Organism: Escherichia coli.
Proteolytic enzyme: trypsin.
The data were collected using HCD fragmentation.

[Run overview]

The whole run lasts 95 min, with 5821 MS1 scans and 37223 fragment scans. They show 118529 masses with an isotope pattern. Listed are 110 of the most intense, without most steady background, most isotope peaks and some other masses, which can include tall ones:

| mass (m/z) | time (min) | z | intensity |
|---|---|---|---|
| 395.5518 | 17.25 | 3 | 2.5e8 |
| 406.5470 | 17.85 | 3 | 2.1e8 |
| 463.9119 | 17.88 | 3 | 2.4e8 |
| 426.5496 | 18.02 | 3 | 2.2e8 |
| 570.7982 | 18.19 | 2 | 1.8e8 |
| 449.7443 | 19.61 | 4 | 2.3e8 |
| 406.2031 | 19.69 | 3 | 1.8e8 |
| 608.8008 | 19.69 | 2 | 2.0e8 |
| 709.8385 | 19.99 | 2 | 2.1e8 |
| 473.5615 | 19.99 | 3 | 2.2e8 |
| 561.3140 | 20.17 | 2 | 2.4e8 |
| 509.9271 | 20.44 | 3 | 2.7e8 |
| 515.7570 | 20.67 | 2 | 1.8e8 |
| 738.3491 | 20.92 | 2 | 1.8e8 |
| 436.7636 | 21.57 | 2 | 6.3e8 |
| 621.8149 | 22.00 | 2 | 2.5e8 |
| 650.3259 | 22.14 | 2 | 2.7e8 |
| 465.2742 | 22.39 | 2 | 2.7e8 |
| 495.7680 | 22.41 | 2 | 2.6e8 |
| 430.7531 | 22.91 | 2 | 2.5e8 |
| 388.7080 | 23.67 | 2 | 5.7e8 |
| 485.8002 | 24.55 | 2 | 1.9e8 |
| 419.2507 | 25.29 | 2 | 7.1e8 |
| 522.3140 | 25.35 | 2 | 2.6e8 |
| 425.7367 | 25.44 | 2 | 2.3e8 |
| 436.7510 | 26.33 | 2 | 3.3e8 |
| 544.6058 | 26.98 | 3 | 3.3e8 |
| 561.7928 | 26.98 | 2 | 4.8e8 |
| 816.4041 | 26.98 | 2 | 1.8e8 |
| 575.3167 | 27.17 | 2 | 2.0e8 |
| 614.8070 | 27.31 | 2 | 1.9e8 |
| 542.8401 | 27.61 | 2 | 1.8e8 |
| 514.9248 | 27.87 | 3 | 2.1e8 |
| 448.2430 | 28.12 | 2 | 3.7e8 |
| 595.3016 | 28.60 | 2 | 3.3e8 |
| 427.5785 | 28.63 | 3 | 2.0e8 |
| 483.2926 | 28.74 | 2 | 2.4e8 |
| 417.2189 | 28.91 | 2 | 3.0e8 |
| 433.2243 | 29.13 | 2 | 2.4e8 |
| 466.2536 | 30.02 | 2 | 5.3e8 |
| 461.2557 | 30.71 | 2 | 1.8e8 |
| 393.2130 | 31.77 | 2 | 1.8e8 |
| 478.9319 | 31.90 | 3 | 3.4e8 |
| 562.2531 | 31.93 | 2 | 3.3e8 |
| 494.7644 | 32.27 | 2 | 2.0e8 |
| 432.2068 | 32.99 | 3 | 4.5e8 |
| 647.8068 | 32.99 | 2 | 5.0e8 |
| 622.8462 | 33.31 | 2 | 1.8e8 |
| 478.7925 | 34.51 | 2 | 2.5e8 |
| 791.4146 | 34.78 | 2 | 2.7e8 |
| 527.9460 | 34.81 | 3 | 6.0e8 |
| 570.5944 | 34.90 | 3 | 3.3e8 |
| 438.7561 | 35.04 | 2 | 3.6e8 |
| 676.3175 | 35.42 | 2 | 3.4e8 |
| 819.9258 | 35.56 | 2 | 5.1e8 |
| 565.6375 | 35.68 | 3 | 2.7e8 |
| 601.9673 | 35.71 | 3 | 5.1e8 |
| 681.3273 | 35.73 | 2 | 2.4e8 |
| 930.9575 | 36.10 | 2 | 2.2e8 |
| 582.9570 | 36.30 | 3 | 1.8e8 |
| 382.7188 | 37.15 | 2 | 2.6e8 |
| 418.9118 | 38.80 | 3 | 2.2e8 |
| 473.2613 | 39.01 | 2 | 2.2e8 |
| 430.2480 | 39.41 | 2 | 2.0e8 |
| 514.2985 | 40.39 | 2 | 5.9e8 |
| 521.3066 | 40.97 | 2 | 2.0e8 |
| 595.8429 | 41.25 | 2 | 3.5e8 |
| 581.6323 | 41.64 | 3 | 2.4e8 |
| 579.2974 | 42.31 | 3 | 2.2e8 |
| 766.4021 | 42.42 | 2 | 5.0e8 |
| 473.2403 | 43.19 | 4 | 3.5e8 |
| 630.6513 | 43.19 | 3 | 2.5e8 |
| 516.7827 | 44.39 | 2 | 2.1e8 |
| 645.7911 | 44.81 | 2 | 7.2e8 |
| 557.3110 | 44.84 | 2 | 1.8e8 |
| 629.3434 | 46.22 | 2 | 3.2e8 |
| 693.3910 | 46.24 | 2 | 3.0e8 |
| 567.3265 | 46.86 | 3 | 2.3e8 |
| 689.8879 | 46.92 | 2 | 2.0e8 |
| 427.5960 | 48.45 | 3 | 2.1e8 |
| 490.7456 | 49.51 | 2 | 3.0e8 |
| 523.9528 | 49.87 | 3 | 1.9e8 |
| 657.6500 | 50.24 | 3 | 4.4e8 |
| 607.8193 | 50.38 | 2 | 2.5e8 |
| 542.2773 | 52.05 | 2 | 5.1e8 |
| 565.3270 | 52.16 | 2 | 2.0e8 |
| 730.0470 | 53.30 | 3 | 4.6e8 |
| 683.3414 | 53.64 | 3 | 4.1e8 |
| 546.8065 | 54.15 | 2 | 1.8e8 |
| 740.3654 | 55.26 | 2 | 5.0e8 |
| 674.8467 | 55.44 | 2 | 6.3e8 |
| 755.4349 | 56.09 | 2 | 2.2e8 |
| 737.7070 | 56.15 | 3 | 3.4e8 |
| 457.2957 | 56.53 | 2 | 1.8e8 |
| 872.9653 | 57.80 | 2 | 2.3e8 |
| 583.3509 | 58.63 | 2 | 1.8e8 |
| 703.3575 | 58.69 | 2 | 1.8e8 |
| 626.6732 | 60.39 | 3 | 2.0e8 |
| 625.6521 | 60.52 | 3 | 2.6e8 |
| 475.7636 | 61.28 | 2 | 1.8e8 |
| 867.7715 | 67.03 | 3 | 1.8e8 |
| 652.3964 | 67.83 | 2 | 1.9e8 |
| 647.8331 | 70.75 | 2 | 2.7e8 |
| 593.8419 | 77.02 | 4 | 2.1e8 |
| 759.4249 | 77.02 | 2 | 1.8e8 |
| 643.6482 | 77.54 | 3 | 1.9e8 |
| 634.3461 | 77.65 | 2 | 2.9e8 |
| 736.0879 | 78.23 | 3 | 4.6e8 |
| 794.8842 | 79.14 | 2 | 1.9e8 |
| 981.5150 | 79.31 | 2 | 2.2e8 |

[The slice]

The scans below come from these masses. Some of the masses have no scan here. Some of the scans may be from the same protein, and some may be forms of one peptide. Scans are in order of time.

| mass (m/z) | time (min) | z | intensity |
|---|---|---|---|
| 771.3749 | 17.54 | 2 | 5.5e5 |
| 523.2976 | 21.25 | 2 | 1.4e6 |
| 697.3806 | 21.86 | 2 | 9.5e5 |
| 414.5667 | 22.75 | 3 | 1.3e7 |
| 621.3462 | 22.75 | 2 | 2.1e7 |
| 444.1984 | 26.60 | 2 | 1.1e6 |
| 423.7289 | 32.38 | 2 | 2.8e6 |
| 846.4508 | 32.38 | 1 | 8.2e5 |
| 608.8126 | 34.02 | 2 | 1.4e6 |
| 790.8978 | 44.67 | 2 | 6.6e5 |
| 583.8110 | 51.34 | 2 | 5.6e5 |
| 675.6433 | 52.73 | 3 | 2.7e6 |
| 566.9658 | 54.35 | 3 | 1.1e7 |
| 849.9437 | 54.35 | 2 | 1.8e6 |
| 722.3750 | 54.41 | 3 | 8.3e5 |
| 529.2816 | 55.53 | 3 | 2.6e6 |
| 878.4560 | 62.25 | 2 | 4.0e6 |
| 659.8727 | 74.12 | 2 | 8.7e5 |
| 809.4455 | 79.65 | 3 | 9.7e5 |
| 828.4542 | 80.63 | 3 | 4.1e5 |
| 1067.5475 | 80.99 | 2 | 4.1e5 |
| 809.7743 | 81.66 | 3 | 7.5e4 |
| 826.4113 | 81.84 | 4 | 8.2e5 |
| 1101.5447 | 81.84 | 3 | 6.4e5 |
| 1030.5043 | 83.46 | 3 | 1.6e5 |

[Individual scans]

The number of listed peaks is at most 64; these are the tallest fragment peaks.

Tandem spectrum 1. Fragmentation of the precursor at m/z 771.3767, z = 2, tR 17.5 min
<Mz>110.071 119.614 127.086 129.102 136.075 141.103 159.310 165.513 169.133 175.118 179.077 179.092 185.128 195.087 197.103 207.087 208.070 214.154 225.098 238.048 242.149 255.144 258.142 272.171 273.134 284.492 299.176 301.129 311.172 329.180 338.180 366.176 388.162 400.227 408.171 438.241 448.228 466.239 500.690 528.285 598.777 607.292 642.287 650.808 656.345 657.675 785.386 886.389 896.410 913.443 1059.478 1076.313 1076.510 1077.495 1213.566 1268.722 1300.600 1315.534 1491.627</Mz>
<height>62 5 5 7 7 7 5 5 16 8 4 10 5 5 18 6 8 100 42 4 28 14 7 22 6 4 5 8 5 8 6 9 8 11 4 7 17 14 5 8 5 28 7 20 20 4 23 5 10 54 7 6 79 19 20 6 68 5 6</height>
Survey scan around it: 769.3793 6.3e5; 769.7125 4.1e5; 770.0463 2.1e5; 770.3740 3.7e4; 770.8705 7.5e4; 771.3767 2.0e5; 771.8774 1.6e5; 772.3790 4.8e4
Labelled peaks:
175.118 y1 +R
272.171 y2 +P
400.227 y3 +Q
528.285 y4 +Q
656.345 y5 +Q
785.386 y6 +E
913.443 y7 +Q
1076.510 y8 +Y
1213.566 y9 +H
607.292 y9++
1300.600 y10 +S
650.808 y10++
242.149 b2 +(cam)-AI
329.180 b3 +S
466.239 b4 +H
255.144 y2-NH3
896.410 y7-NH3
1059.478 y8-NH3
598.777 y9-NH3++
642.287 y10-NH3++
311.172 b3-H2O
448.228 b4-H2O
214.154 a2
438.241 a4
197.103 internal SH-CO
207.087 internal SH-H2O
225.098 internal SH
273.134 internal HY-CO
301.129 internal HY
338.180 internal ISH
388.162 internal SHY
110.071 imm. H
136.075 imm. Y
First choice: (cam)-AISHYQEQQQPR - 75%
From: DNA-binding transcriptional regulator NtrC (glnG, P0AFB9), if the peptide is right

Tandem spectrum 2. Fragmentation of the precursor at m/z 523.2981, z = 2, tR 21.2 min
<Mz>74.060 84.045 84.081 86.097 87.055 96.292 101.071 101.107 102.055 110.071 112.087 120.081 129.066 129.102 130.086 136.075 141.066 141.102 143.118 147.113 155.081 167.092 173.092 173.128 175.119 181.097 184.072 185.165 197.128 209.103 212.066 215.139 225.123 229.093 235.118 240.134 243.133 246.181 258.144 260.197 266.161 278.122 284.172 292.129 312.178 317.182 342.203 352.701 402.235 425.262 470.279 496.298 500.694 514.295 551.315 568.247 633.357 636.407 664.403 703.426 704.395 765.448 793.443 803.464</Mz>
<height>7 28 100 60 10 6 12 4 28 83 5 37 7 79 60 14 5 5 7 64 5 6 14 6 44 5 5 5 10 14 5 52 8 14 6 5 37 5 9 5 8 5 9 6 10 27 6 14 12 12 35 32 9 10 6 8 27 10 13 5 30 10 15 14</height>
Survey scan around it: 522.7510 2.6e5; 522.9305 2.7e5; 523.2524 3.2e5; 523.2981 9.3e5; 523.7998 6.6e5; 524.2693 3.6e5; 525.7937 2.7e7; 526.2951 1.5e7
Labelled peaks:
175.119 y1 +R
312.178 y2 +H
425.262 y3 +L
496.298 y4 +A
633.357 y5 +H
317.182 y5++
704.395 y6 +A
352.701 y6++
803.464 y7 +V
402.235 y7++
243.133 b2 +EL
342.203 b3 +V
225.123 b2-H2O
102.055 a1
215.139 a2
514.295 precursor-H2O++
209.103 internal AH
84.045 imm. E-H2O
86.097 imm. L/I
110.071 imm. H
112.087 imm. R-NH3
First choice: ELVAHALHR - 99%
From: DNA-binding transcriptional regulator NtrC (glnG, P0AFB9)

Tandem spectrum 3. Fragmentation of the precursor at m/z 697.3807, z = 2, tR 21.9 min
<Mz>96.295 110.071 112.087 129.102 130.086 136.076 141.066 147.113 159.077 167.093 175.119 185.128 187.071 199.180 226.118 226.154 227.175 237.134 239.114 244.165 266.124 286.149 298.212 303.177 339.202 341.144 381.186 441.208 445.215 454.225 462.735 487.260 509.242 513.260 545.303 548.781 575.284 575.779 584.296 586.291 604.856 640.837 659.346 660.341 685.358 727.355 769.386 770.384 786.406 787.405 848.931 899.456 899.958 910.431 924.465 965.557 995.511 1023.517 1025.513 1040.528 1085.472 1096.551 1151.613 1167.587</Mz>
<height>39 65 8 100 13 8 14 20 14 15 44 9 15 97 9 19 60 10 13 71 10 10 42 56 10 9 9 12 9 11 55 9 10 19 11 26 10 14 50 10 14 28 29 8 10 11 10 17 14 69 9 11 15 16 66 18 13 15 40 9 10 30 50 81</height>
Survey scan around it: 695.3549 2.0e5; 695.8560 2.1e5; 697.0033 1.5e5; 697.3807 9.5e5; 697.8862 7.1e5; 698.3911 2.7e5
Labelled peaks:
175.119 y1 +R
303.177 y2 +Q
545.303 y4 +LE
659.346 y5 +N
787.405 y6 +Q
924.465 y7 +H
462.735 y7++
1025.513 y8 +T
513.260 y8++
1096.551 y9 +A
548.781 y9++
1167.587 y10 +A
584.296 y10++
640.837 y11++ +I
227.175 b2 +II
298.212 b3 +A
286.149 y2-NH3
770.384 y6-NH3
454.225 y7-NH3++
575.779 y10-NH3++
199.180 a2
185.128 internal IA
239.114 internal TH
266.124 internal HQ
381.186 internal AATH
110.071 imm. H
112.087 imm. R-NH3
First choice: IIAATHQNLEQR - 99%
From: DNA-binding transcriptional regulator NtrC (glnG, P0AFB9)

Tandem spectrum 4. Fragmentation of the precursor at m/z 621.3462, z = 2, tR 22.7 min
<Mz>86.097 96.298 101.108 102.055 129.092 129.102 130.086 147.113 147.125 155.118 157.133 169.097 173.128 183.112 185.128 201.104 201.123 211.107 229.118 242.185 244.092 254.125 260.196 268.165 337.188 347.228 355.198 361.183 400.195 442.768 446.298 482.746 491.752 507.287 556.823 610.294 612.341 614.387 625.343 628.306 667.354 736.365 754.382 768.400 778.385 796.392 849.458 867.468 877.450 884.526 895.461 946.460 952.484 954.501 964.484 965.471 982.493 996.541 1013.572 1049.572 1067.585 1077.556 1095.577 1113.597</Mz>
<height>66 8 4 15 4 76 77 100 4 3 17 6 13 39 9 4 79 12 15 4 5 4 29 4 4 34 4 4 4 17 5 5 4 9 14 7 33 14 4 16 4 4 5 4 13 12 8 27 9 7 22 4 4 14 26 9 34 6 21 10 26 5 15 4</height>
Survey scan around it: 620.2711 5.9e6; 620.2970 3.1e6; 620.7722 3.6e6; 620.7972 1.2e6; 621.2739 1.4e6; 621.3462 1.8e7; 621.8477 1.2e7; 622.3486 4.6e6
Labelled peaks:
147.113 y1 +K
260.196 y2 +L
347.228 y3 +S
446.298 y4 +V
614.387 y6 +PA
884.526 y8 +NR
442.768 y8++
1013.572 y9 +E
507.287 y9++
556.823 y10++ +V
229.118 b2 +EV
628.306 b5 +ENR
796.392 b7 +PA
895.461 b8 +V
982.493 b9 +S
491.752 b9++
1095.577 b10 +L
129.102 y1-H2O
130.086 y1-NH3
242.185 y2-H2O
996.541 y9-NH3
211.107 b2-H2O
610.294 b5-H2O
778.385 b7-H2O
877.450 b8-H2O
964.484 b9-H2O
965.471 b9-NH3
482.746 b9-H2O++
1077.556 b10-H2O
102.055 a1
201.123 a2
768.400 a7
867.468 a8
954.501 a9
1067.585 a10
612.341 precursor-H2O++
169.097 internal PA
244.092 internal EN
268.165 internal PAV
355.198 internal PAVS
400.195 internal ENR
86.097 imm. L/I
101.108 imm. K
First choice: EVENRPAVSLK - 99%
From: Uncharacterized protein YjbR (yjbR, P0AF51)

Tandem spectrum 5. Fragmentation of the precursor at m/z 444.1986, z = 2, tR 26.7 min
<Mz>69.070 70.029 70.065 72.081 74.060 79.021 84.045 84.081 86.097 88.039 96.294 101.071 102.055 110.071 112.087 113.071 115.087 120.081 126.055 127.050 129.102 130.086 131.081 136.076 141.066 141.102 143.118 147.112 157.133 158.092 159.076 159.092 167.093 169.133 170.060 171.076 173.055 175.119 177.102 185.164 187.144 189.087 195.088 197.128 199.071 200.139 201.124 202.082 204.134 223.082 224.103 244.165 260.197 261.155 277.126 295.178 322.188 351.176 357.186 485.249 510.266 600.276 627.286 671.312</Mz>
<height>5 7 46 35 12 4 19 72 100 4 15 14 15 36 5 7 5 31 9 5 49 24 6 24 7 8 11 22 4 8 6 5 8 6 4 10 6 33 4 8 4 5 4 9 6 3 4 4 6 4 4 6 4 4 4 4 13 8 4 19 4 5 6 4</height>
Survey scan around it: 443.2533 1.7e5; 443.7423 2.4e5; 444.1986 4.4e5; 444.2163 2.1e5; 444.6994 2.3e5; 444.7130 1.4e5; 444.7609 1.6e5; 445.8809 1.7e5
Labelled peaks:
175.119 y1 +R
322.188 y2 +F
485.249 y3 +Y
600.276 y4 +D
671.312 y5 +A
158.092 y1-NH3
199.071 b2-H2O
102.055 a1
189.087 a2
84.045 imm. E-H2O
88.039 imm. D
112.087 imm. R-NH3
120.081 imm. F
136.076 imm. Y
First choice: ESADYFR - 99%
From: Pyrimidine/purine nucleotide 5'-monophosphate nucleosidase (ppnN, P0ADS0)

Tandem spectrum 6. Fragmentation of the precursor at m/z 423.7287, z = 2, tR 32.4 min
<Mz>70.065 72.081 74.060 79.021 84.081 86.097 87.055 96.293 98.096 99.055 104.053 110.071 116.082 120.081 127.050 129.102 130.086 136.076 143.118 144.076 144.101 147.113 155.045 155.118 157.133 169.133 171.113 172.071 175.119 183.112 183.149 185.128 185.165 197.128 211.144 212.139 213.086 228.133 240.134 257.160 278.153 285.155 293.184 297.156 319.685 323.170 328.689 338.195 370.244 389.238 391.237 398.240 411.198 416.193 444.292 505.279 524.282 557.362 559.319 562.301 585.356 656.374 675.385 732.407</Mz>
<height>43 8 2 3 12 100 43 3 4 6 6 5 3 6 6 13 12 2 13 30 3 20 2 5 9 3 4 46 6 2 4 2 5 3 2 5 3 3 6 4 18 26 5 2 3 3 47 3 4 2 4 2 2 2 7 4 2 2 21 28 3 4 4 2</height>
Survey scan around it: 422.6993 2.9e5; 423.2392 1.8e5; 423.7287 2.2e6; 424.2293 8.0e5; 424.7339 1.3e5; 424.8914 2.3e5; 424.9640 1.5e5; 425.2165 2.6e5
Labelled peaks:
147.113 y1 +K
278.153 y2 +M
391.237 y3 +L
505.279 y4 +N
562.301 y5 +G
675.385 y6 +L
338.195 y6++
732.407 y7 +G
172.071 b2 +(cam)-GG
285.155 b3 +L
129.102 y1-H2O
130.086 y1-NH3
87.055 a1
144.076 a2
257.160 a3
143.118 internal GL-CO
171.113 internal GL
228.133 internal NL
398.240 internal LGNL
416.193 internal GNLM
84.081 imm. K-NH3
86.097 imm. L/I
104.053 imm. M
First choice: (cam)-GGLGNLMK - 85%
From: Nucleoid-associated protein YbaB (ybaB, P0A8B7)

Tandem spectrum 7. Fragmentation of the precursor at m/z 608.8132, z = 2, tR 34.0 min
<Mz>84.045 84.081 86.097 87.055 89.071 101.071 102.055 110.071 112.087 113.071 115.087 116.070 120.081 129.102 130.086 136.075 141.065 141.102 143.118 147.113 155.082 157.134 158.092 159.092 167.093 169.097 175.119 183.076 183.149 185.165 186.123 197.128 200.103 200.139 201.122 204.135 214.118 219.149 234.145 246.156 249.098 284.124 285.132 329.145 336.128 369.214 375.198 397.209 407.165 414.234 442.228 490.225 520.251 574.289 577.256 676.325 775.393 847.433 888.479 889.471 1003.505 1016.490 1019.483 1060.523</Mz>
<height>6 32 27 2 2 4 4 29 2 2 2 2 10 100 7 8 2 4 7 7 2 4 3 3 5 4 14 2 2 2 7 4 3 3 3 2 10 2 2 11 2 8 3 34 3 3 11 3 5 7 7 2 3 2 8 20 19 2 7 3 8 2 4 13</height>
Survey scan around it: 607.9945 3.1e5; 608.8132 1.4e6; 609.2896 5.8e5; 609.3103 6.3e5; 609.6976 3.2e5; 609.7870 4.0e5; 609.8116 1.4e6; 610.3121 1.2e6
Labelled peaks:
175.119 y1 +R
246.156 y2 +A
375.198 y3 +E
490.225 y4 +D
577.256 y5 +S
676.325 y6 +V
775.393 y7 +V
888.479 y8 +I
1003.505 y9 +D
1060.523 y10 +G
214.118 b2 +(cam)-VG
329.145 b3 +D
442.228 b4 +I
158.092 y1-NH3
129.102 a1
186.123 a2
414.234 a4
84.045 imm. E-H2O
86.097 imm. L/I
102.055 imm. E
112.087 imm. R-NH3
First choice: (cam)-VGDIVVSDEAR - 90%
From: 5'-methylthioadenosine/S-adenosylhomocysteine nucleosidase (mtnN, P0AF14)

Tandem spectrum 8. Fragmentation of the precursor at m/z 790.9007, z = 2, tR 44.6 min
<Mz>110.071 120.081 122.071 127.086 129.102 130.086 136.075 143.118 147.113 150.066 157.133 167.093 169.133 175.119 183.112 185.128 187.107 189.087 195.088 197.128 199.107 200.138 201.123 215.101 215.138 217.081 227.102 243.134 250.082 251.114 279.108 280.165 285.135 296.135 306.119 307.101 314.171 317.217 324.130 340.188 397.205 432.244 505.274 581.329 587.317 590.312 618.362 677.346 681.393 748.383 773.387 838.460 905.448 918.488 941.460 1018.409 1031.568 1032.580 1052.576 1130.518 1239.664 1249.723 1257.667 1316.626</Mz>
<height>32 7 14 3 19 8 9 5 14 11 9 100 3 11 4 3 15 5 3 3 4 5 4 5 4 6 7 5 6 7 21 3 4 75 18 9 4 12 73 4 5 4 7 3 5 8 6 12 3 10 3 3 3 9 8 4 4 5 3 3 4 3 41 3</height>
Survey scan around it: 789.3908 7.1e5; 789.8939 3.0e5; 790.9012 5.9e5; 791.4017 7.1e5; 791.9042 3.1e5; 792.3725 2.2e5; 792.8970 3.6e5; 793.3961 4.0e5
Labelled peaks:
147.113 y1 +K
317.217 y3 +GL
432.244 y4 +D
590.312 y6 +GT
677.346 y7 +S
748.383 y8 +A
918.488 y10 +GL
1031.568 y11 +L
1257.667 y13 +PE
195.088 b1 +(cam)-H
324.130 b2 +E
129.102 y1-H2O
130.086 y1-NH3
1239.664 y13-H2O
306.119 b2-H2O
167.093 a1
296.135 a2
157.133 internal LA-CO
185.128 internal LA
189.087 internal TD-CO
199.107 internal EP-CO
215.138 internal EL-CO
217.081 internal TD
227.102 internal EP
243.134 internal EL
340.188 internal PEL
397.205 internal PELG
581.329 internal PELGLA
110.071 imm. H
1032.580 y11 iso1
First choice: (cam)-HEPELGLASGTDGLK - 65%; H(cam)EPELGLASGTDGLK - 20%
Localization is not certain.
From: Ribosomal protein uL3 glutamine methyltransferase (prmB, P39199)

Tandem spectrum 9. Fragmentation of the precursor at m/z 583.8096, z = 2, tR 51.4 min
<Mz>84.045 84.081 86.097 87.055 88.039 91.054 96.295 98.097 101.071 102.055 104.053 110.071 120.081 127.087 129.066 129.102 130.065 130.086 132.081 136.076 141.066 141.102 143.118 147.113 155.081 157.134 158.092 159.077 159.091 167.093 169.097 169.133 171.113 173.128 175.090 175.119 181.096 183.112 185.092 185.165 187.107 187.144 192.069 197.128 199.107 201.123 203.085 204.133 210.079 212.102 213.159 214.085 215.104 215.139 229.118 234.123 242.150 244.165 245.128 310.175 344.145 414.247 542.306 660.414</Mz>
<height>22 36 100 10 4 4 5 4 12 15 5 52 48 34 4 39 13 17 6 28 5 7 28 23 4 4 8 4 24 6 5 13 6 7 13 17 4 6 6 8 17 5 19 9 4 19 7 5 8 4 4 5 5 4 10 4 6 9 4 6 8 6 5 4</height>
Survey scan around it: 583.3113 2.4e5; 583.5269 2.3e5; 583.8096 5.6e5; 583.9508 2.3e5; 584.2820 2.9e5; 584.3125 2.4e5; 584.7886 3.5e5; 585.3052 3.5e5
Labelled peaks:
147.113 y1 +K
229.118 b2 +VE
344.145 b3 +D
129.102 y1-H2O
130.086 y1-NH3
201.123 a2
84.045 imm. E-H2O
84.081 imm. K-NH3
86.097 imm. L/I
88.039 imm. D
102.055 imm. E
104.053 imm. M
120.081 imm. F
First choice: VEDVLFAM(ox)VK - 85%
From: Uncharacterized protein YjbR (yjbR, P0AF51)

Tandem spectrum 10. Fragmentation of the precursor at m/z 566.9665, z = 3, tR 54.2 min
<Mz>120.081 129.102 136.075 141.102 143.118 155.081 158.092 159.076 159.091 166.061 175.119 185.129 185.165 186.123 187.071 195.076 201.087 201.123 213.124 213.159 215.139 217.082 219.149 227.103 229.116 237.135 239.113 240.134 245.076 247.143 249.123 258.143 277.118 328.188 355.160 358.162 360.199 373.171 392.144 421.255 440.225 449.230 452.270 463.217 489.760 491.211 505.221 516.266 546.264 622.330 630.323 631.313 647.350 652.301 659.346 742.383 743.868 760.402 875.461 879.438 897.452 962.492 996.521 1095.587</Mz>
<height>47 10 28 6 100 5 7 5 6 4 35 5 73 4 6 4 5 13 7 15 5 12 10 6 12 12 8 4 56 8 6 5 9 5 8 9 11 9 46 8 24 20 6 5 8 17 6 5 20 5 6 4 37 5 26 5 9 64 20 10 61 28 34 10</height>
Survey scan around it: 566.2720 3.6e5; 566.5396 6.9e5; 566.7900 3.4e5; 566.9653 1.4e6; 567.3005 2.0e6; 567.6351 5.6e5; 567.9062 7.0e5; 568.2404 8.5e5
Labelled peaks:
175.119 y1 +R
360.199 y3 +NA
546.264 y5 +GE
659.346 y6 +L
897.452 y8 +HT
449.230 y8++
996.521 y9 +V
1095.587 y10 +V
743.868 y13++ +DEF
213.159 b2 +VL
328.188 b3 +D
158.092 y1-NH3
742.383 y7-H2O
879.438 y8-H2O
440.225 y8-H2O++
489.760 y9-H2O++
185.165 a2
159.076 internal GE-CO
187.071 internal GE
201.123 internal LD-CO
215.139 internal TL
217.082 internal DE-CO
219.149 internal FV-CO
229.116 internal LD
237.135 internal VH
239.113 internal HT
245.076 internal DE
247.143 internal FV
249.123 internal EF-CO
277.118 internal EF
358.162 internal LDE
392.144 internal DEF
491.211 internal DEFV
120.081 imm. F
First choice: VLDEFVVHTLGENAR - 99%
From: Pyrimidine/purine nucleotide 5'-monophosphate nucleosidase (ppnN, P0ADS0)

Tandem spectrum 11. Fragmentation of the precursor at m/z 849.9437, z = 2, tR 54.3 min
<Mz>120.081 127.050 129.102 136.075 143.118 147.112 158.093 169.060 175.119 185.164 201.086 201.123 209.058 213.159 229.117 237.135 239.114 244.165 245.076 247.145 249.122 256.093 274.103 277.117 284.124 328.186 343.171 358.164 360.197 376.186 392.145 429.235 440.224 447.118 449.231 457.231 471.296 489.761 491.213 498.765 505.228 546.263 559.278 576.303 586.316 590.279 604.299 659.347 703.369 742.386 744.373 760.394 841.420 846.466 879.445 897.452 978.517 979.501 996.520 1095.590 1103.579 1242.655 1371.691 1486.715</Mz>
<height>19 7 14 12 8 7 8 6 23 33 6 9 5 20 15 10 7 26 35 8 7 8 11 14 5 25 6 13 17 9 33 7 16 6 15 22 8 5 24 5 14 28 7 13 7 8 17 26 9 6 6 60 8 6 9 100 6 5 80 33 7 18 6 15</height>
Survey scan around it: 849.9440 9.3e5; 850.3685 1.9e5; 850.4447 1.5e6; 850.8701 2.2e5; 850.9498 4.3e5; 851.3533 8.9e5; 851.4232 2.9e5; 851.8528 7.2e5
The same neutral mass as scan 10, in a different charge state and at about the same time. Recurring here: scan 10's y1, y3, y5, y6, y8, y8++, y9 and y10.
Labelled peaks:
175.119 y1 +R
360.197 y3 +NA
546.263 y5 +GE
659.347 y6 +L
760.394 y7 +T
897.452 y8 +H
449.231 y8++
996.520 y9 +V
498.765 y9++
1095.590 y10 +V
1242.655 y11 +F
1371.691 y12 +E
1486.715 y13 +D
213.159 b2 +VL
328.186 b3 +D
457.231 b4 +E
604.299 b5 +F
703.369 b6 +V
158.093 y1-NH3
343.171 y3-NH3
742.386 y7-H2O
879.445 y8-H2O
440.224 y8-H2O++
978.517 y9-H2O
979.501 y9-NH3
489.761 y9-H2O++
185.164 a2
429.235 a4
576.303 a5
841.420 precursor-NH3++
201.123 internal LD-CO
229.117 internal LD
237.135 internal VH
239.114 internal HT
245.076 internal DE
247.145 internal FV
249.122 internal EF-CO
277.117 internal EF
376.186 internal EFV
392.145 internal DEF
491.213 internal DEFV
505.228 internal LDEF
120.081 imm. F
First choice: VLDEFVVHTLGENAR - 99%
From: Pyrimidine/purine nucleotide 5'-monophosphate nucleosidase (ppnN, P0ADS0)

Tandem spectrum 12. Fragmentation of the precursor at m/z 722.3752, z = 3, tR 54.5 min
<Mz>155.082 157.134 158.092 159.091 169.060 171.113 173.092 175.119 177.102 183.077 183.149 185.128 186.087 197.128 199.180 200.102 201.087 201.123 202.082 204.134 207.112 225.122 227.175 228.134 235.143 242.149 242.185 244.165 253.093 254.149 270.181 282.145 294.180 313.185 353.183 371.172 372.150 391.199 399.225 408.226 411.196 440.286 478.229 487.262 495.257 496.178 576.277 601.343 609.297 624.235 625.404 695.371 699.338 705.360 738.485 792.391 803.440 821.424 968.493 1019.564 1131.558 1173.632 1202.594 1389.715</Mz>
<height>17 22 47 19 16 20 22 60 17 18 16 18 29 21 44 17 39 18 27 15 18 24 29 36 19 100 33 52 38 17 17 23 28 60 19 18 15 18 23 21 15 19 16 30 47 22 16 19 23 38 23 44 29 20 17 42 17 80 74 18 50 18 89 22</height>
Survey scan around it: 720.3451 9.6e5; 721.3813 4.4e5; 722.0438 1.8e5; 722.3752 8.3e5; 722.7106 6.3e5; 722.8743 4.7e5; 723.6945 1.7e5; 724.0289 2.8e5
Labelled peaks:
244.165 y2 +PK
440.286 y4 +PV
625.404 y6 +GK
738.485 y7 +I
186.087 b2 +NA
372.150 b4 +EG
169.060 b2-NH3
158.092 a2
First choice: NAEGDDPTNLESALIGKPVPK - 90%
From: Thiol:disulfide interchange protein DsbE (dsbE, P0AA87)

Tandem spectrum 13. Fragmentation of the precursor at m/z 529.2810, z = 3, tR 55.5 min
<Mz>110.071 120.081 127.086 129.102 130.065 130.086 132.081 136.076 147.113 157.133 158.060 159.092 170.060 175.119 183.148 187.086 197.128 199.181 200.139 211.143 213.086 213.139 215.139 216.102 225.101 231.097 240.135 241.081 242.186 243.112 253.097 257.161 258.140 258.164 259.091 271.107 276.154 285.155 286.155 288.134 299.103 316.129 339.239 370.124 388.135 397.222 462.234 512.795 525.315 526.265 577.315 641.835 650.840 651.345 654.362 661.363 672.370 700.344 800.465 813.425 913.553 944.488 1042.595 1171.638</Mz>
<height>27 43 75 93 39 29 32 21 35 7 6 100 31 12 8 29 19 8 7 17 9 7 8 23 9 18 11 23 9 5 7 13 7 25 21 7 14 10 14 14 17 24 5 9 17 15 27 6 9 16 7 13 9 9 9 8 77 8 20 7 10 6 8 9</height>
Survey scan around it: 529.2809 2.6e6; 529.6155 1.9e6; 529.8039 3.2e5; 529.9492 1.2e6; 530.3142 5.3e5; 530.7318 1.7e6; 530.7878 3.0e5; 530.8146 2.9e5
Labelled peaks:
147.113 y1 +K
276.154 y2 +E
462.234 y3 +W
672.370 y5 +PL
800.465 y6 +K
913.553 y7 +I
1042.595 y8 +E
1171.638 y9 +E
650.840 y10++ +E
286.155 b2 +VW
129.102 y1-H2O
130.086 y1-NH3
654.362 y5-H2O
512.795 y8-H2O++
577.315 y9-H2O++
641.835 y10-H2O++
339.239 internal IKP
370.124 internal EEE-H2O
388.135 internal EEE
397.222 internal PLW
525.315 internal KPLW
526.265 internal PLWE
159.092 imm. W
651.345 y10++ iso1
First choice: VWEEEIKPLWEK - 99%
From: Thiol:disulfide interchange protein DsbE (dsbE, P0AA87)

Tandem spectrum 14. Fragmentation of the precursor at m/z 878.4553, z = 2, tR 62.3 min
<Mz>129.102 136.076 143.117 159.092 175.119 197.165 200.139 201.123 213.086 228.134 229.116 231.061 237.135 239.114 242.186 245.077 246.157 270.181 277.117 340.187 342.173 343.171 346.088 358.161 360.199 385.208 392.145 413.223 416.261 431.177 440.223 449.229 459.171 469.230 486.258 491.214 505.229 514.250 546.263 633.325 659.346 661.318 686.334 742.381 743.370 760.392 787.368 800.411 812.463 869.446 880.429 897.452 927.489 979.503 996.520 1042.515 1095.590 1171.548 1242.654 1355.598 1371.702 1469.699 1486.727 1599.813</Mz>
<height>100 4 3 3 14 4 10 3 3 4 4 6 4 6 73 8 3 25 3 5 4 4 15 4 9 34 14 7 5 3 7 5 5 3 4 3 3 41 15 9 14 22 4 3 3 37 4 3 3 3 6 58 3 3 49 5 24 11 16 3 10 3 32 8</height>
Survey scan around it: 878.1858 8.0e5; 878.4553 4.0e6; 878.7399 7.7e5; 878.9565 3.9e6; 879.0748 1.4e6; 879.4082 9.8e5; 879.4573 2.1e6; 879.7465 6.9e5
Against scan 10, the neutral mass is about 57.02 Da heavier. The peaks in common include scan 10's y1, y3, y5, y6, y8, y8++ and y10. Shifted by that mass: scan 10's b2 to 270.181, b3 to 385.208.
Labelled peaks:
175.119 y1 +R
246.157 y2 +A
360.199 y3 +N
546.263 y5 +GE
659.346 y6 +L
897.452 y8 +HT
449.229 y8++
1095.590 y10 +VV
1242.654 y11 +F
1371.702 y12 +E
1486.727 y13 +D
1599.813 y14 +L
800.411 y14++
270.181 b2 +(cam)-VL
385.208 b3 +D
514.250 b4 +E
661.318 b5 +F
760.392 b6 +V
996.520 b8 +VH
343.171 y3-NH3
743.370 y7-NH3
880.429 y8-NH3
440.223 y8-H2O++
979.503 y9-NH3
1469.699 y13-NH3
742.381 b6-H2O
129.102 a1
242.186 a2
486.258 a4
633.325 a5
869.446 precursor-H2O++
201.123 internal LD-CO
229.116 internal LD
237.135 internal VH
239.114 internal HT
245.077 internal DE
277.117 internal EF
358.161 internal LDE
392.145 internal DEF
491.214 internal DEFV
505.229 internal LDEF
First choice: (cam)-VLDEFVVHTLGENAR - 90%
From: Pyrimidine/purine nucleotide 5'-monophosphate nucleosidase (ppnN, P0ADS0)

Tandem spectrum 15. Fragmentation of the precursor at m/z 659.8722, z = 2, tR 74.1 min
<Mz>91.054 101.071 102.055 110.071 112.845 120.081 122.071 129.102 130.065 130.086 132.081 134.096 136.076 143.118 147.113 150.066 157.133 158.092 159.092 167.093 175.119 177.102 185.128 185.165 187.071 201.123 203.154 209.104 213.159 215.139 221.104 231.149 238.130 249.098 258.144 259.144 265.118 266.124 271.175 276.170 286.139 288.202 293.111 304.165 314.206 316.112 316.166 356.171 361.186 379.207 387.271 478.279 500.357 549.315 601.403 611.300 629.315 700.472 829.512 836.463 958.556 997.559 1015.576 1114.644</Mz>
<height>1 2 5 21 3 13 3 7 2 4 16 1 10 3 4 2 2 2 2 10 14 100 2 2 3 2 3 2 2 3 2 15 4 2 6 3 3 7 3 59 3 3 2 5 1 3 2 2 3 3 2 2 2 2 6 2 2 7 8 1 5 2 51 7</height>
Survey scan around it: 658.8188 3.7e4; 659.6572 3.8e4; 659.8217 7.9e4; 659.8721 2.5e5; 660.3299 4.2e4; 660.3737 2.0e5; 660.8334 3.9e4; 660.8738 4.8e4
Labelled peaks:
175.119 y1 +R
288.202 y2 +L
387.271 y3 +V
500.357 y4 +L
601.403 y5 +T
700.472 y6 +V
829.512 y7 +E
958.556 y8 +E
1015.576 y9 +G
1114.644 y10 +V
304.165 b2 +(cam)-FV
361.186 b3 +G
158.092 y1-NH3
271.175 y2-NH3
997.559 y9-H2O
549.315 y10-NH3++
177.102 a1
276.170 a2
185.165 internal LV-CO
187.071 internal GE
201.123 internal VT
213.159 internal LV
215.139 internal TL
286.139 internal VGE
314.206 internal VTL
316.112 internal GEE
102.055 imm. E
120.081 imm. F
First choice: (cam)-FVGEEVTLVLR - 85%
From: Ribosome maturation factor RimP (rimP, P0A8B0)

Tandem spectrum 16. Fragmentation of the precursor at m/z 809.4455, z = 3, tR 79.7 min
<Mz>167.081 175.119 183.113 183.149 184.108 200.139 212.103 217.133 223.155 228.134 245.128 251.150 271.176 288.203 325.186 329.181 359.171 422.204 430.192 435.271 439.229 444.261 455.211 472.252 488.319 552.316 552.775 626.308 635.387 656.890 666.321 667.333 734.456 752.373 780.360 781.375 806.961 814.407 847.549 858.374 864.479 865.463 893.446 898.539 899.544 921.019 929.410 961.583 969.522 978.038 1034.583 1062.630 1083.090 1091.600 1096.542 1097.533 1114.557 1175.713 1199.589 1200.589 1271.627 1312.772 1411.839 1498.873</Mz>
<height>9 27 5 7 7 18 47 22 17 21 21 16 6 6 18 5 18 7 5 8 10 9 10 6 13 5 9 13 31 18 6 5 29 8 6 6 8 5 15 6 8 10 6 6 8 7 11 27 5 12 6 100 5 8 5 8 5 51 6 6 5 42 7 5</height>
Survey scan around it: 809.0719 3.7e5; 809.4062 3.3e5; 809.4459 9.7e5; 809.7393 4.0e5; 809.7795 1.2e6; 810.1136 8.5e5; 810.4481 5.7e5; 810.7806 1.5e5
Labelled peaks:
175.119 y1 +R
288.203 y2 +L
488.319 y4 +SI
635.387 y5 +F
734.456 y6 +V
961.583 y8 +NL
1062.630 y9 +T
1175.713 y10 +I
1312.772 y11 +H
656.890 y11++
1411.839 y12 +V
1498.873 y13 +S
806.961 y14++ +N
864.479 y15++ +D
921.019 y16++ +L
978.038 y17++ +N
1034.583 y18++ +L
1091.600 y19++ +N
245.128 b2 +FP
359.171 b3 +N
472.252 b4 +L
814.407 b7 +NLD
1114.557 b10 +NSV
626.308 b11++ +H
271.176 y2-NH3
969.522 y17-NH3++
1083.090 y19-NH3++
1096.542 b10-H2O
1097.533 b10-NH3
217.133 a2
444.261 a4
184.108 internal PN-CO
200.139 internal NL-CO
212.103 internal PN
223.155 internal HI-CO
228.134 internal NL
251.150 internal HI
325.186 internal PNL
329.181 internal ITN
430.192 internal LDNS
439.229 internal PNLN
552.316 internal PNLNL
First choice: FPNLNLDNSVHITNLVFSILR - 99%
From: Pyrimidine/purine nucleotide 5'-monophosphate nucleosidase (ppnN, P0ADS0)

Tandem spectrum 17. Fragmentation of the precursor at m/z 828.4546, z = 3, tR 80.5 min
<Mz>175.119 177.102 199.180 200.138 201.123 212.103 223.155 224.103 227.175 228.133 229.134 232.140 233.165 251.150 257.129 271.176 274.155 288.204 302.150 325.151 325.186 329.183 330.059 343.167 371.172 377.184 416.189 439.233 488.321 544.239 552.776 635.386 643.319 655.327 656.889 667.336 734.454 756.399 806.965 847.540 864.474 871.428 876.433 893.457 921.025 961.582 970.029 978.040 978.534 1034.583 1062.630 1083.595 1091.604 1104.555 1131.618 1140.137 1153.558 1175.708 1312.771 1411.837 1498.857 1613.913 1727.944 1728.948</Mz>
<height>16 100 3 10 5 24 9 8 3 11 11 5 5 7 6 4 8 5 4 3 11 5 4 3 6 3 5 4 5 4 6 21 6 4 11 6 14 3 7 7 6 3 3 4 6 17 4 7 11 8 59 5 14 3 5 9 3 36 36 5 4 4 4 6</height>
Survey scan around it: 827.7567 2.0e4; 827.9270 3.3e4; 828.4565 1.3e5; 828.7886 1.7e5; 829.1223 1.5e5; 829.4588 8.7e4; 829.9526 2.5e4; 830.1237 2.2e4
Compared with scan 16, the neutral mass is about 57.03 Da heavier. Recurring here: scan 16's y12, y13, y14++, y15++, y16++, y17++, y18++ and y19++. Moved by the same mass: that scan's b2 to 302.150, b3 to 416.189, b7 to 871.428.
Labelled peaks:
175.119 y1 +R
288.204 y2 +L
488.321 y4 +SI
635.386 y5 +F
734.454 y6 +V
847.540 y7 +L
961.582 y8 +N
1062.630 y9 +T
1175.708 y10 +I
1312.771 y11 +H
656.889 y11++
1411.837 y12 +V
1498.857 y13 +S
806.965 y14++ +N
1727.944 y15 +D
864.474 y15++
921.025 y16++ +L
978.040 y17++ +N
1034.583 y18++ +L
1091.604 y19++ +N
1140.137 y20++ +P
302.150 b2 +(cam)-FP
416.189 b3 +N
643.319 b5 +LN
756.399 b6 +L
871.428 b7 +D
271.176 y2-NH3
1131.618 y20-NH3++
1153.558 b10-H2O
177.102 a1
274.155 a2
199.180 internal IL-CO
200.138 internal NL-CO
201.123 internal SI
212.103 internal PN
223.155 internal HI-CO
227.175 internal IL
228.133 internal NL
251.150 internal HI
325.186 internal PNL
329.183 internal ITN
439.233 internal PNLN
667.336 internal PNLNLD
978.534 y17++ iso1
1728.948 y15 iso1
First choice: (cam)-FPNLNLDNSVHITNLVFSILR - 75%
From: Pyrimidine/purine nucleotide 5'-monophosphate nucleosidase (ppnN, P0ADS0), if the peptide is right

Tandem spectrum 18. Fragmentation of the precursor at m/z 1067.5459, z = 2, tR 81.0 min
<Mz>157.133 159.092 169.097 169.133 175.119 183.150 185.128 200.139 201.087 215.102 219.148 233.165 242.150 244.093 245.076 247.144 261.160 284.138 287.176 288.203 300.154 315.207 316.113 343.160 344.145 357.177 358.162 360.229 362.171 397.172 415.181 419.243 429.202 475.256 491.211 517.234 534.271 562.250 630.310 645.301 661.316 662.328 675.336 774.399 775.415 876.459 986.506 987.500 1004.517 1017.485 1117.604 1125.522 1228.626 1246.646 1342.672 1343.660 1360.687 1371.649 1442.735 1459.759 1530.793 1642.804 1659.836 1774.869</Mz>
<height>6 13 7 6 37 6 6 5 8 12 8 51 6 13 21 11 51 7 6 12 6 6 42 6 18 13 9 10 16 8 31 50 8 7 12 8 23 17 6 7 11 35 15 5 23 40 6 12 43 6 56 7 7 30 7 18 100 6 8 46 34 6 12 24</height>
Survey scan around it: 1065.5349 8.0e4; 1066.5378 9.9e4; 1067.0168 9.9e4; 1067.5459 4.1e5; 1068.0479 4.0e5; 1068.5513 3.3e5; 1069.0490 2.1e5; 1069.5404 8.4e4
Labelled peaks:
175.119 y1 +R
288.203 y2 +L
419.243 y3 +M
534.271 y4 +D
662.328 y5 +Q
775.415 y6 +I
876.459 y7 +T
1004.517 y8 +Q
1117.604 y9 +L
1246.646 y10 +E
1360.687 y11 +N
1459.759 y12 +V
1530.793 y13 +A
1659.836 y14 +E
1774.869 y15 +D
261.160 b2 +IF
360.229 b3 +V
475.256 b4 +D
675.336 b6 +EA
774.399 b7 +V
1017.485 b9 +NE
645.301 y5-NH3
986.506 y8-H2O
987.500 y8-NH3
1228.626 y10-H2O
1343.660 y11-NH3
1442.735 y12-NH3
1642.804 y14-NH3
233.165 a2
201.087 internal EA
215.102 internal VD
219.148 internal FV-CO
242.150 internal LQ
244.093 internal NE
245.076 internal DE
247.144 internal FV
300.154 internal EAV
316.113 internal DEA
343.160 internal VNE
344.145 internal VDE
357.177 internal NEL
362.171 internal FVD
415.181 internal VDEA
491.211 internal FVDE
First choice: IFVDEAVNELQTIQDMLR - 99%
From: Ribosomal protein uL3 glutamine methyltransferase (prmB, P39199)

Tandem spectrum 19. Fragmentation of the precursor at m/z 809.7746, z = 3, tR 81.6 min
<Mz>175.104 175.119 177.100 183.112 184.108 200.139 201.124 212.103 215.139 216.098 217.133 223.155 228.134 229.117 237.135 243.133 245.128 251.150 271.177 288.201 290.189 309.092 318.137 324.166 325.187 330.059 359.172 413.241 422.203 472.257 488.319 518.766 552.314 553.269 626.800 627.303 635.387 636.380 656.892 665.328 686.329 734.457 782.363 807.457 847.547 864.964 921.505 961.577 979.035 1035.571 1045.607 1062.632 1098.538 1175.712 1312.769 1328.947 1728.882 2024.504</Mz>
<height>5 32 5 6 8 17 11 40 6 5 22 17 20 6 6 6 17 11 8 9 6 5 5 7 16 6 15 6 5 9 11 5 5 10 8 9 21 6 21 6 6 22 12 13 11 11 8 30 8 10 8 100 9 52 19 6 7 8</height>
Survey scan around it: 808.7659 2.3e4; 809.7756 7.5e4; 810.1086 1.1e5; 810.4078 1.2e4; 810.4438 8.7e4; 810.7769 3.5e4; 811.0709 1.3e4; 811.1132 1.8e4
Relative to scan 16, the neutral mass is about 0.99 Da heavier. Recurring here: that scan's y4, y5, y6, y8, y9, y10, y11 and y11++. Moved by the same mass, divided by the ion's charge: that scan's b11++ to 626.800, y14++ to 807.457, y15++ to 864.964, y16++ to 921.505.
Labelled peaks:
175.119 y1 +R
288.201 y2 +L
488.319 y4 +SI
635.387 y5 +F
734.457 y6 +V
847.547 y7 +L
961.577 y8 +N
1062.632 y9 +T
1175.712 y10 +I
1312.769 y11 +H
656.892 y11++
807.457 y14++ +N(deam)SV
864.964 y15++ +D
921.505 y16++ +L
245.128 b2 +FP
359.172 b3 +N
472.257 b4 +L
626.800 b11++
271.177 y2-NH3
1045.607 y9-NH3
782.363 b14-NH3++
217.133 a2
183.112 internal SI-H2O
184.108 internal PN-CO
200.139 internal NL-CO
201.124 internal SI
212.103 internal PN
215.139 internal IT
216.098 internal TN
223.155 internal HI-CO
228.134 internal NL
229.117 internal LD
237.135 internal VH
251.150 internal HI
324.166 internal SVH
325.187 internal PNL
552.314 internal PNLNL
627.303 b11++ iso1
First choice: FPNLNLDN(deam)SVHITNLVFSILR - 95%
From: Pyrimidine/purine nucleotide 5'-monophosphate nucleosidase (ppnN, P0ADS0)

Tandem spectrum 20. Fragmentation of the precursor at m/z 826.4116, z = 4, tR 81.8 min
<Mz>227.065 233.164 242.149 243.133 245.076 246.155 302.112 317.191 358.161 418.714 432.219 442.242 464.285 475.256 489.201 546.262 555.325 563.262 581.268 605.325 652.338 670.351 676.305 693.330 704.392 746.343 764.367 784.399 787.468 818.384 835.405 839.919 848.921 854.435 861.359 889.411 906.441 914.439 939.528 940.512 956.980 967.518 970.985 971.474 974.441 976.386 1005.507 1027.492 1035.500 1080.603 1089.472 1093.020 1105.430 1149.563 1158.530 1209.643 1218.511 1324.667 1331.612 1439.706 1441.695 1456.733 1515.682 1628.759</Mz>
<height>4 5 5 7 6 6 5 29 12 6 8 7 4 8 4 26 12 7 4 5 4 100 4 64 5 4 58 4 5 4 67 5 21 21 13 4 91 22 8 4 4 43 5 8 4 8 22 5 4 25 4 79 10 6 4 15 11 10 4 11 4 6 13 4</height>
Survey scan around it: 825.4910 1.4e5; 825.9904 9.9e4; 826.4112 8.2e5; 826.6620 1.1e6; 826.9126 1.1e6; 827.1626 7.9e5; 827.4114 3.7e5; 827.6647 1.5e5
Labelled peaks:
246.155 y2 +AR
317.191 y3 +A
432.219 y4 +D
546.262 y5 +N
693.330 y6 +F
764.367 y7 +A
835.405 y8 +A
906.441 y9 +A
1005.507 y10 +V
442.242 b3 +(cam)-RVE
555.325 b4 +I
670.351 b5 +D
854.435 b7 +PS
967.518 b8 +L
1080.603 b9 +L
1209.643 b10 +E
605.325 b10++
1324.667 b11 +D
1439.706 b12 +D
784.399 b13++ +K
848.921 b14++ +E
914.439 b15++ +M
970.985 b16++ +L
1035.500 b17++ +E
1093.020 b18++ +D
1149.563 b19++ +L
676.305 y6-NH3
818.384 y8-NH3
889.411 y9-NH3
652.338 b5-H2O
418.714 b7-H2O++
475.256 b8-H2O++
839.919 b14-H2O++
939.528 a8
227.065 internal ED-H2O
242.149 internal VAA
243.133 internal EI
245.076 internal ED
358.161 internal EID
489.201 internal MLED
First choice: (cam)-RVEIDPSLLEDDKEMLEDLVAAAFNDAAR - 45%; RVE(cam)IDPSLLEDDKEMLEDLVAAAFNDAAR - 15%
Localization is not certain.
From: Nucleoid-associated protein YbaB (ybaB, P0A8B7), if the peptide is right

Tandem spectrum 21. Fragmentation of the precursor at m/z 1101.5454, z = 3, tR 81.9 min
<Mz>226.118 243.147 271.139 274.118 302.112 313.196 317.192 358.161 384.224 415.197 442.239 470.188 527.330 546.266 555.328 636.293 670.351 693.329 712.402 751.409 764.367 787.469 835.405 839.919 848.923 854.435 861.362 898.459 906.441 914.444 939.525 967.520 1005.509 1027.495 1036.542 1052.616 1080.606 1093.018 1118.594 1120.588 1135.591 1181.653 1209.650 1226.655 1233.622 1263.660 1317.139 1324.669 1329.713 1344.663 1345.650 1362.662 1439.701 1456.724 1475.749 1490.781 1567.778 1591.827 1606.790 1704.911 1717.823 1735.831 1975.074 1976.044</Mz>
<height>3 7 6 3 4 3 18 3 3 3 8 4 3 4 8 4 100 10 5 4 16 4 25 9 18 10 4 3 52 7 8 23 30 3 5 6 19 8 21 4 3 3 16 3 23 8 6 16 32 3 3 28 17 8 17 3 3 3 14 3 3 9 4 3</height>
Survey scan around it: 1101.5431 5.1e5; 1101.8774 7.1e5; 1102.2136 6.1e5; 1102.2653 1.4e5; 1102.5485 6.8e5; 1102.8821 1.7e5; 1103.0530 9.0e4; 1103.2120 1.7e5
Labelled peaks:
317.192 y3 +AAR
546.266 y5 +ND
693.329 y6 +F
764.367 y7 +A
835.405 y8 +A
906.441 y9 +A
1005.509 y10 +V
1118.594 y11 +L
1233.622 y12 +D
1362.662 y13 +E
1475.749 y14 +L
1606.790 y15 +M
1735.831 y16 +E
1317.139 y24++
313.196 b2 +(cam)-RV
442.239 b3 +E
555.328 b4 +I
670.351 b5 +D
854.435 b7 +PS
967.520 b8 +L
1080.606 b9 +L
1209.650 b10 +E
1324.669 b11 +D
1439.701 b12 +D
848.923 b14++ +KE
914.444 b15++ +M
1093.018 b18++ +LED
415.197 y4-NH3
1344.663 y13-H2O
1717.823 y16-H2O
839.919 b14-H2O++
527.330 a4
939.525 a8
1181.653 a10
358.161 internal EID
First choice: (cam)-RVEIDPSLLEDDKEMLEDLVAAAFNDAAR - 65%
From: Nucleoid-associated protein YbaB (ybaB, P0A8B7), if the peptide is right

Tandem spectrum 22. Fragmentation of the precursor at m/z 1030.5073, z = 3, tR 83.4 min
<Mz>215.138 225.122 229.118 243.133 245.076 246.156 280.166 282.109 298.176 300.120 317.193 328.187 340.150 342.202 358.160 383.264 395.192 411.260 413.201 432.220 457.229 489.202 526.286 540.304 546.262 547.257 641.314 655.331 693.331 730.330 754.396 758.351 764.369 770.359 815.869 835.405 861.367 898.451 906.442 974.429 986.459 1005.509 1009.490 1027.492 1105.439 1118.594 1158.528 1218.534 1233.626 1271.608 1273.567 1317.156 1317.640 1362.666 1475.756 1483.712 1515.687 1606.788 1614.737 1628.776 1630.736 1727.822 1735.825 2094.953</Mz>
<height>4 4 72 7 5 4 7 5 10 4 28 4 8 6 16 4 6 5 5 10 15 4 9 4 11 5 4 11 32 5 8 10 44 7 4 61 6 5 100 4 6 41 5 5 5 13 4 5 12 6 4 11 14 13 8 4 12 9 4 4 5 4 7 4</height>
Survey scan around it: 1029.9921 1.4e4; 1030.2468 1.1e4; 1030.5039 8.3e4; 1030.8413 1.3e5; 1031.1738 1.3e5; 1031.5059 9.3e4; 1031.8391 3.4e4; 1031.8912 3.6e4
Labelled peaks:
246.156 y2 +AR
317.193 y3 +A
432.220 y4 +D
546.262 y5 +N
693.331 y6 +F
764.369 y7 +A
835.405 y8 +A
906.442 y9 +A
1005.509 y10 +V
1118.594 y11 +L
1233.626 y12 +D
1362.666 y13 +E
1475.756 y14 +L
1606.788 y15 +M
1735.825 y16 +E
229.118 b2 +VE
342.202 b3 +I
457.229 b4 +D
641.314 b6 +PS
754.396 b7 +L
1483.712 b13
986.459 b17++
215.138 internal EI-CO
225.122 internal EI-H2O
243.133 internal EI
245.076 internal ED
280.166 internal PSL-H2O
282.109 internal DPS-H2O
298.176 internal PSL
300.120 internal DPS
328.187 internal DLV
340.150 internal EID-H2O
358.160 internal EID
411.260 internal PSLL
413.201 internal IDPS
489.202 internal MLED
540.304 internal PSLLE
655.331 internal PSLLED
First choice: VEIDPSLLEDDKEMLEDLVAAAFNDAAR - 99%
From: Nucleoid-associated protein YbaB (ybaB, P0A8B7)

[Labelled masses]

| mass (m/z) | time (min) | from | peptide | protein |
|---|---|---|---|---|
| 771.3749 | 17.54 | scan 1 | (cam)-AISHYQEQQQPR (uncertain) | glnG, if the peptide is right |
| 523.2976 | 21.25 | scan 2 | ELVAHALHR | glnG |
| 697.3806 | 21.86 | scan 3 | IIAATHQNLEQR | glnG |
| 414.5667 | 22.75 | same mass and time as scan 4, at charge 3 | EVENRPAVSLK | yjbR |
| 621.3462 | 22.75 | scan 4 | EVENRPAVSLK | yjbR |
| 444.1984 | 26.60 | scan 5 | ESADYFR | ppnN |
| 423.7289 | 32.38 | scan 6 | (cam)-GGLGNLMK | ybaB |
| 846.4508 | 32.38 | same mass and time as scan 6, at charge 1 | (cam)-GGLGNLMK | ybaB |
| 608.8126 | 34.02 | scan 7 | (cam)-VGDIVVSDEAR | mtnN |
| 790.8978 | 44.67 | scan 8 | (cam)-HEPELGLASGTDGLK (site uncertain) | prmB |
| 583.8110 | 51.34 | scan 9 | VEDVLFAM(ox)VK | yjbR |
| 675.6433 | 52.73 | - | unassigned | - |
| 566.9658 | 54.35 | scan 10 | VLDEFVVHTLGENAR | ppnN |
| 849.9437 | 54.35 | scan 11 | VLDEFVVHTLGENAR | ppnN |
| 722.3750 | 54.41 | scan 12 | NAEGDDPTNLESALIGKPVPK | dsbE |
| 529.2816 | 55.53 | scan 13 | VWEEEIKPLWEK | dsbE |
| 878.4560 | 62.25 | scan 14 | (cam)-VLDEFVVHTLGENAR | ppnN |
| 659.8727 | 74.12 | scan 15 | (cam)-FVGEEVTLVLR | rimP |
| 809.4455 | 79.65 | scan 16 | FPNLNLDNSVHITNLVFSILR | ppnN |
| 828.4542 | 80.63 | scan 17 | (cam)-FPNLNLDNSVHITNLVFSILR (uncertain) | ppnN, if the peptide is right |
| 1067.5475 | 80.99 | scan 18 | IFVDEAVNELQTIQDMLR | prmB |
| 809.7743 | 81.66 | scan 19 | FPNLNLDN(deam)SVHITNLVFSILR | ppnN |
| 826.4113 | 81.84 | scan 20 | (cam)-RVEIDPSLLEDDKEMLEDLVAAAFNDAAR (only a guess) | ybaB, if the peptide is right |
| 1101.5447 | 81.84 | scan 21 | (cam)-RVEIDPSLLEDDKEMLEDLVAAAFNDAAR (uncertain) | ybaB, if the peptide is right |
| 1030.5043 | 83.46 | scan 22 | VEIDPSLLEDDKEMLEDLVAAAFNDAAR | ybaB |

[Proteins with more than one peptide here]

- Scans 2 and 3: 2 peptides of DNA-binding transcriptional regulator NtrC (glnG, P0AFB9). These scans cover residues 175-183 and 276-287 of its 469 residues. Scan 1 may belong here too.
- Scans 4 and 9: 2 peptides of Uncharacterized protein YjbR (yjbR, P0AF51). These scans cover residues 31-51 of its 118 residues.
- Scans 5, 10, 11, 14, 16 and 19: 3 peptides of Pyrimidine/purine nucleotide 5'-monophosphate nucleosidase (ppnN, P0ADS0). These scans cover residues 117-137 and 291-312 of its 454 residues. Scan 17 may belong here too.
- Scans 6 and 22: 2 peptides of Nucleoid-associated protein YbaB (ybaB, P0A8B7). These scans cover residues 5-12 and 55-82 of its 109 residues. Scans 20 and 21 may belong here too.
- Scans 8 and 18: 2 peptides of Ribosomal protein uL3 glutamine methyltransferase (prmB, P39199). These scans cover residues 4-21 and 225-239 of its 310 residues.
- Scans 12 and 13: 2 peptides of Thiol:disulfide interchange protein DsbE (dsbE, P0AA87). These scans cover residues 27-47 and 167-178 of its 185 residues.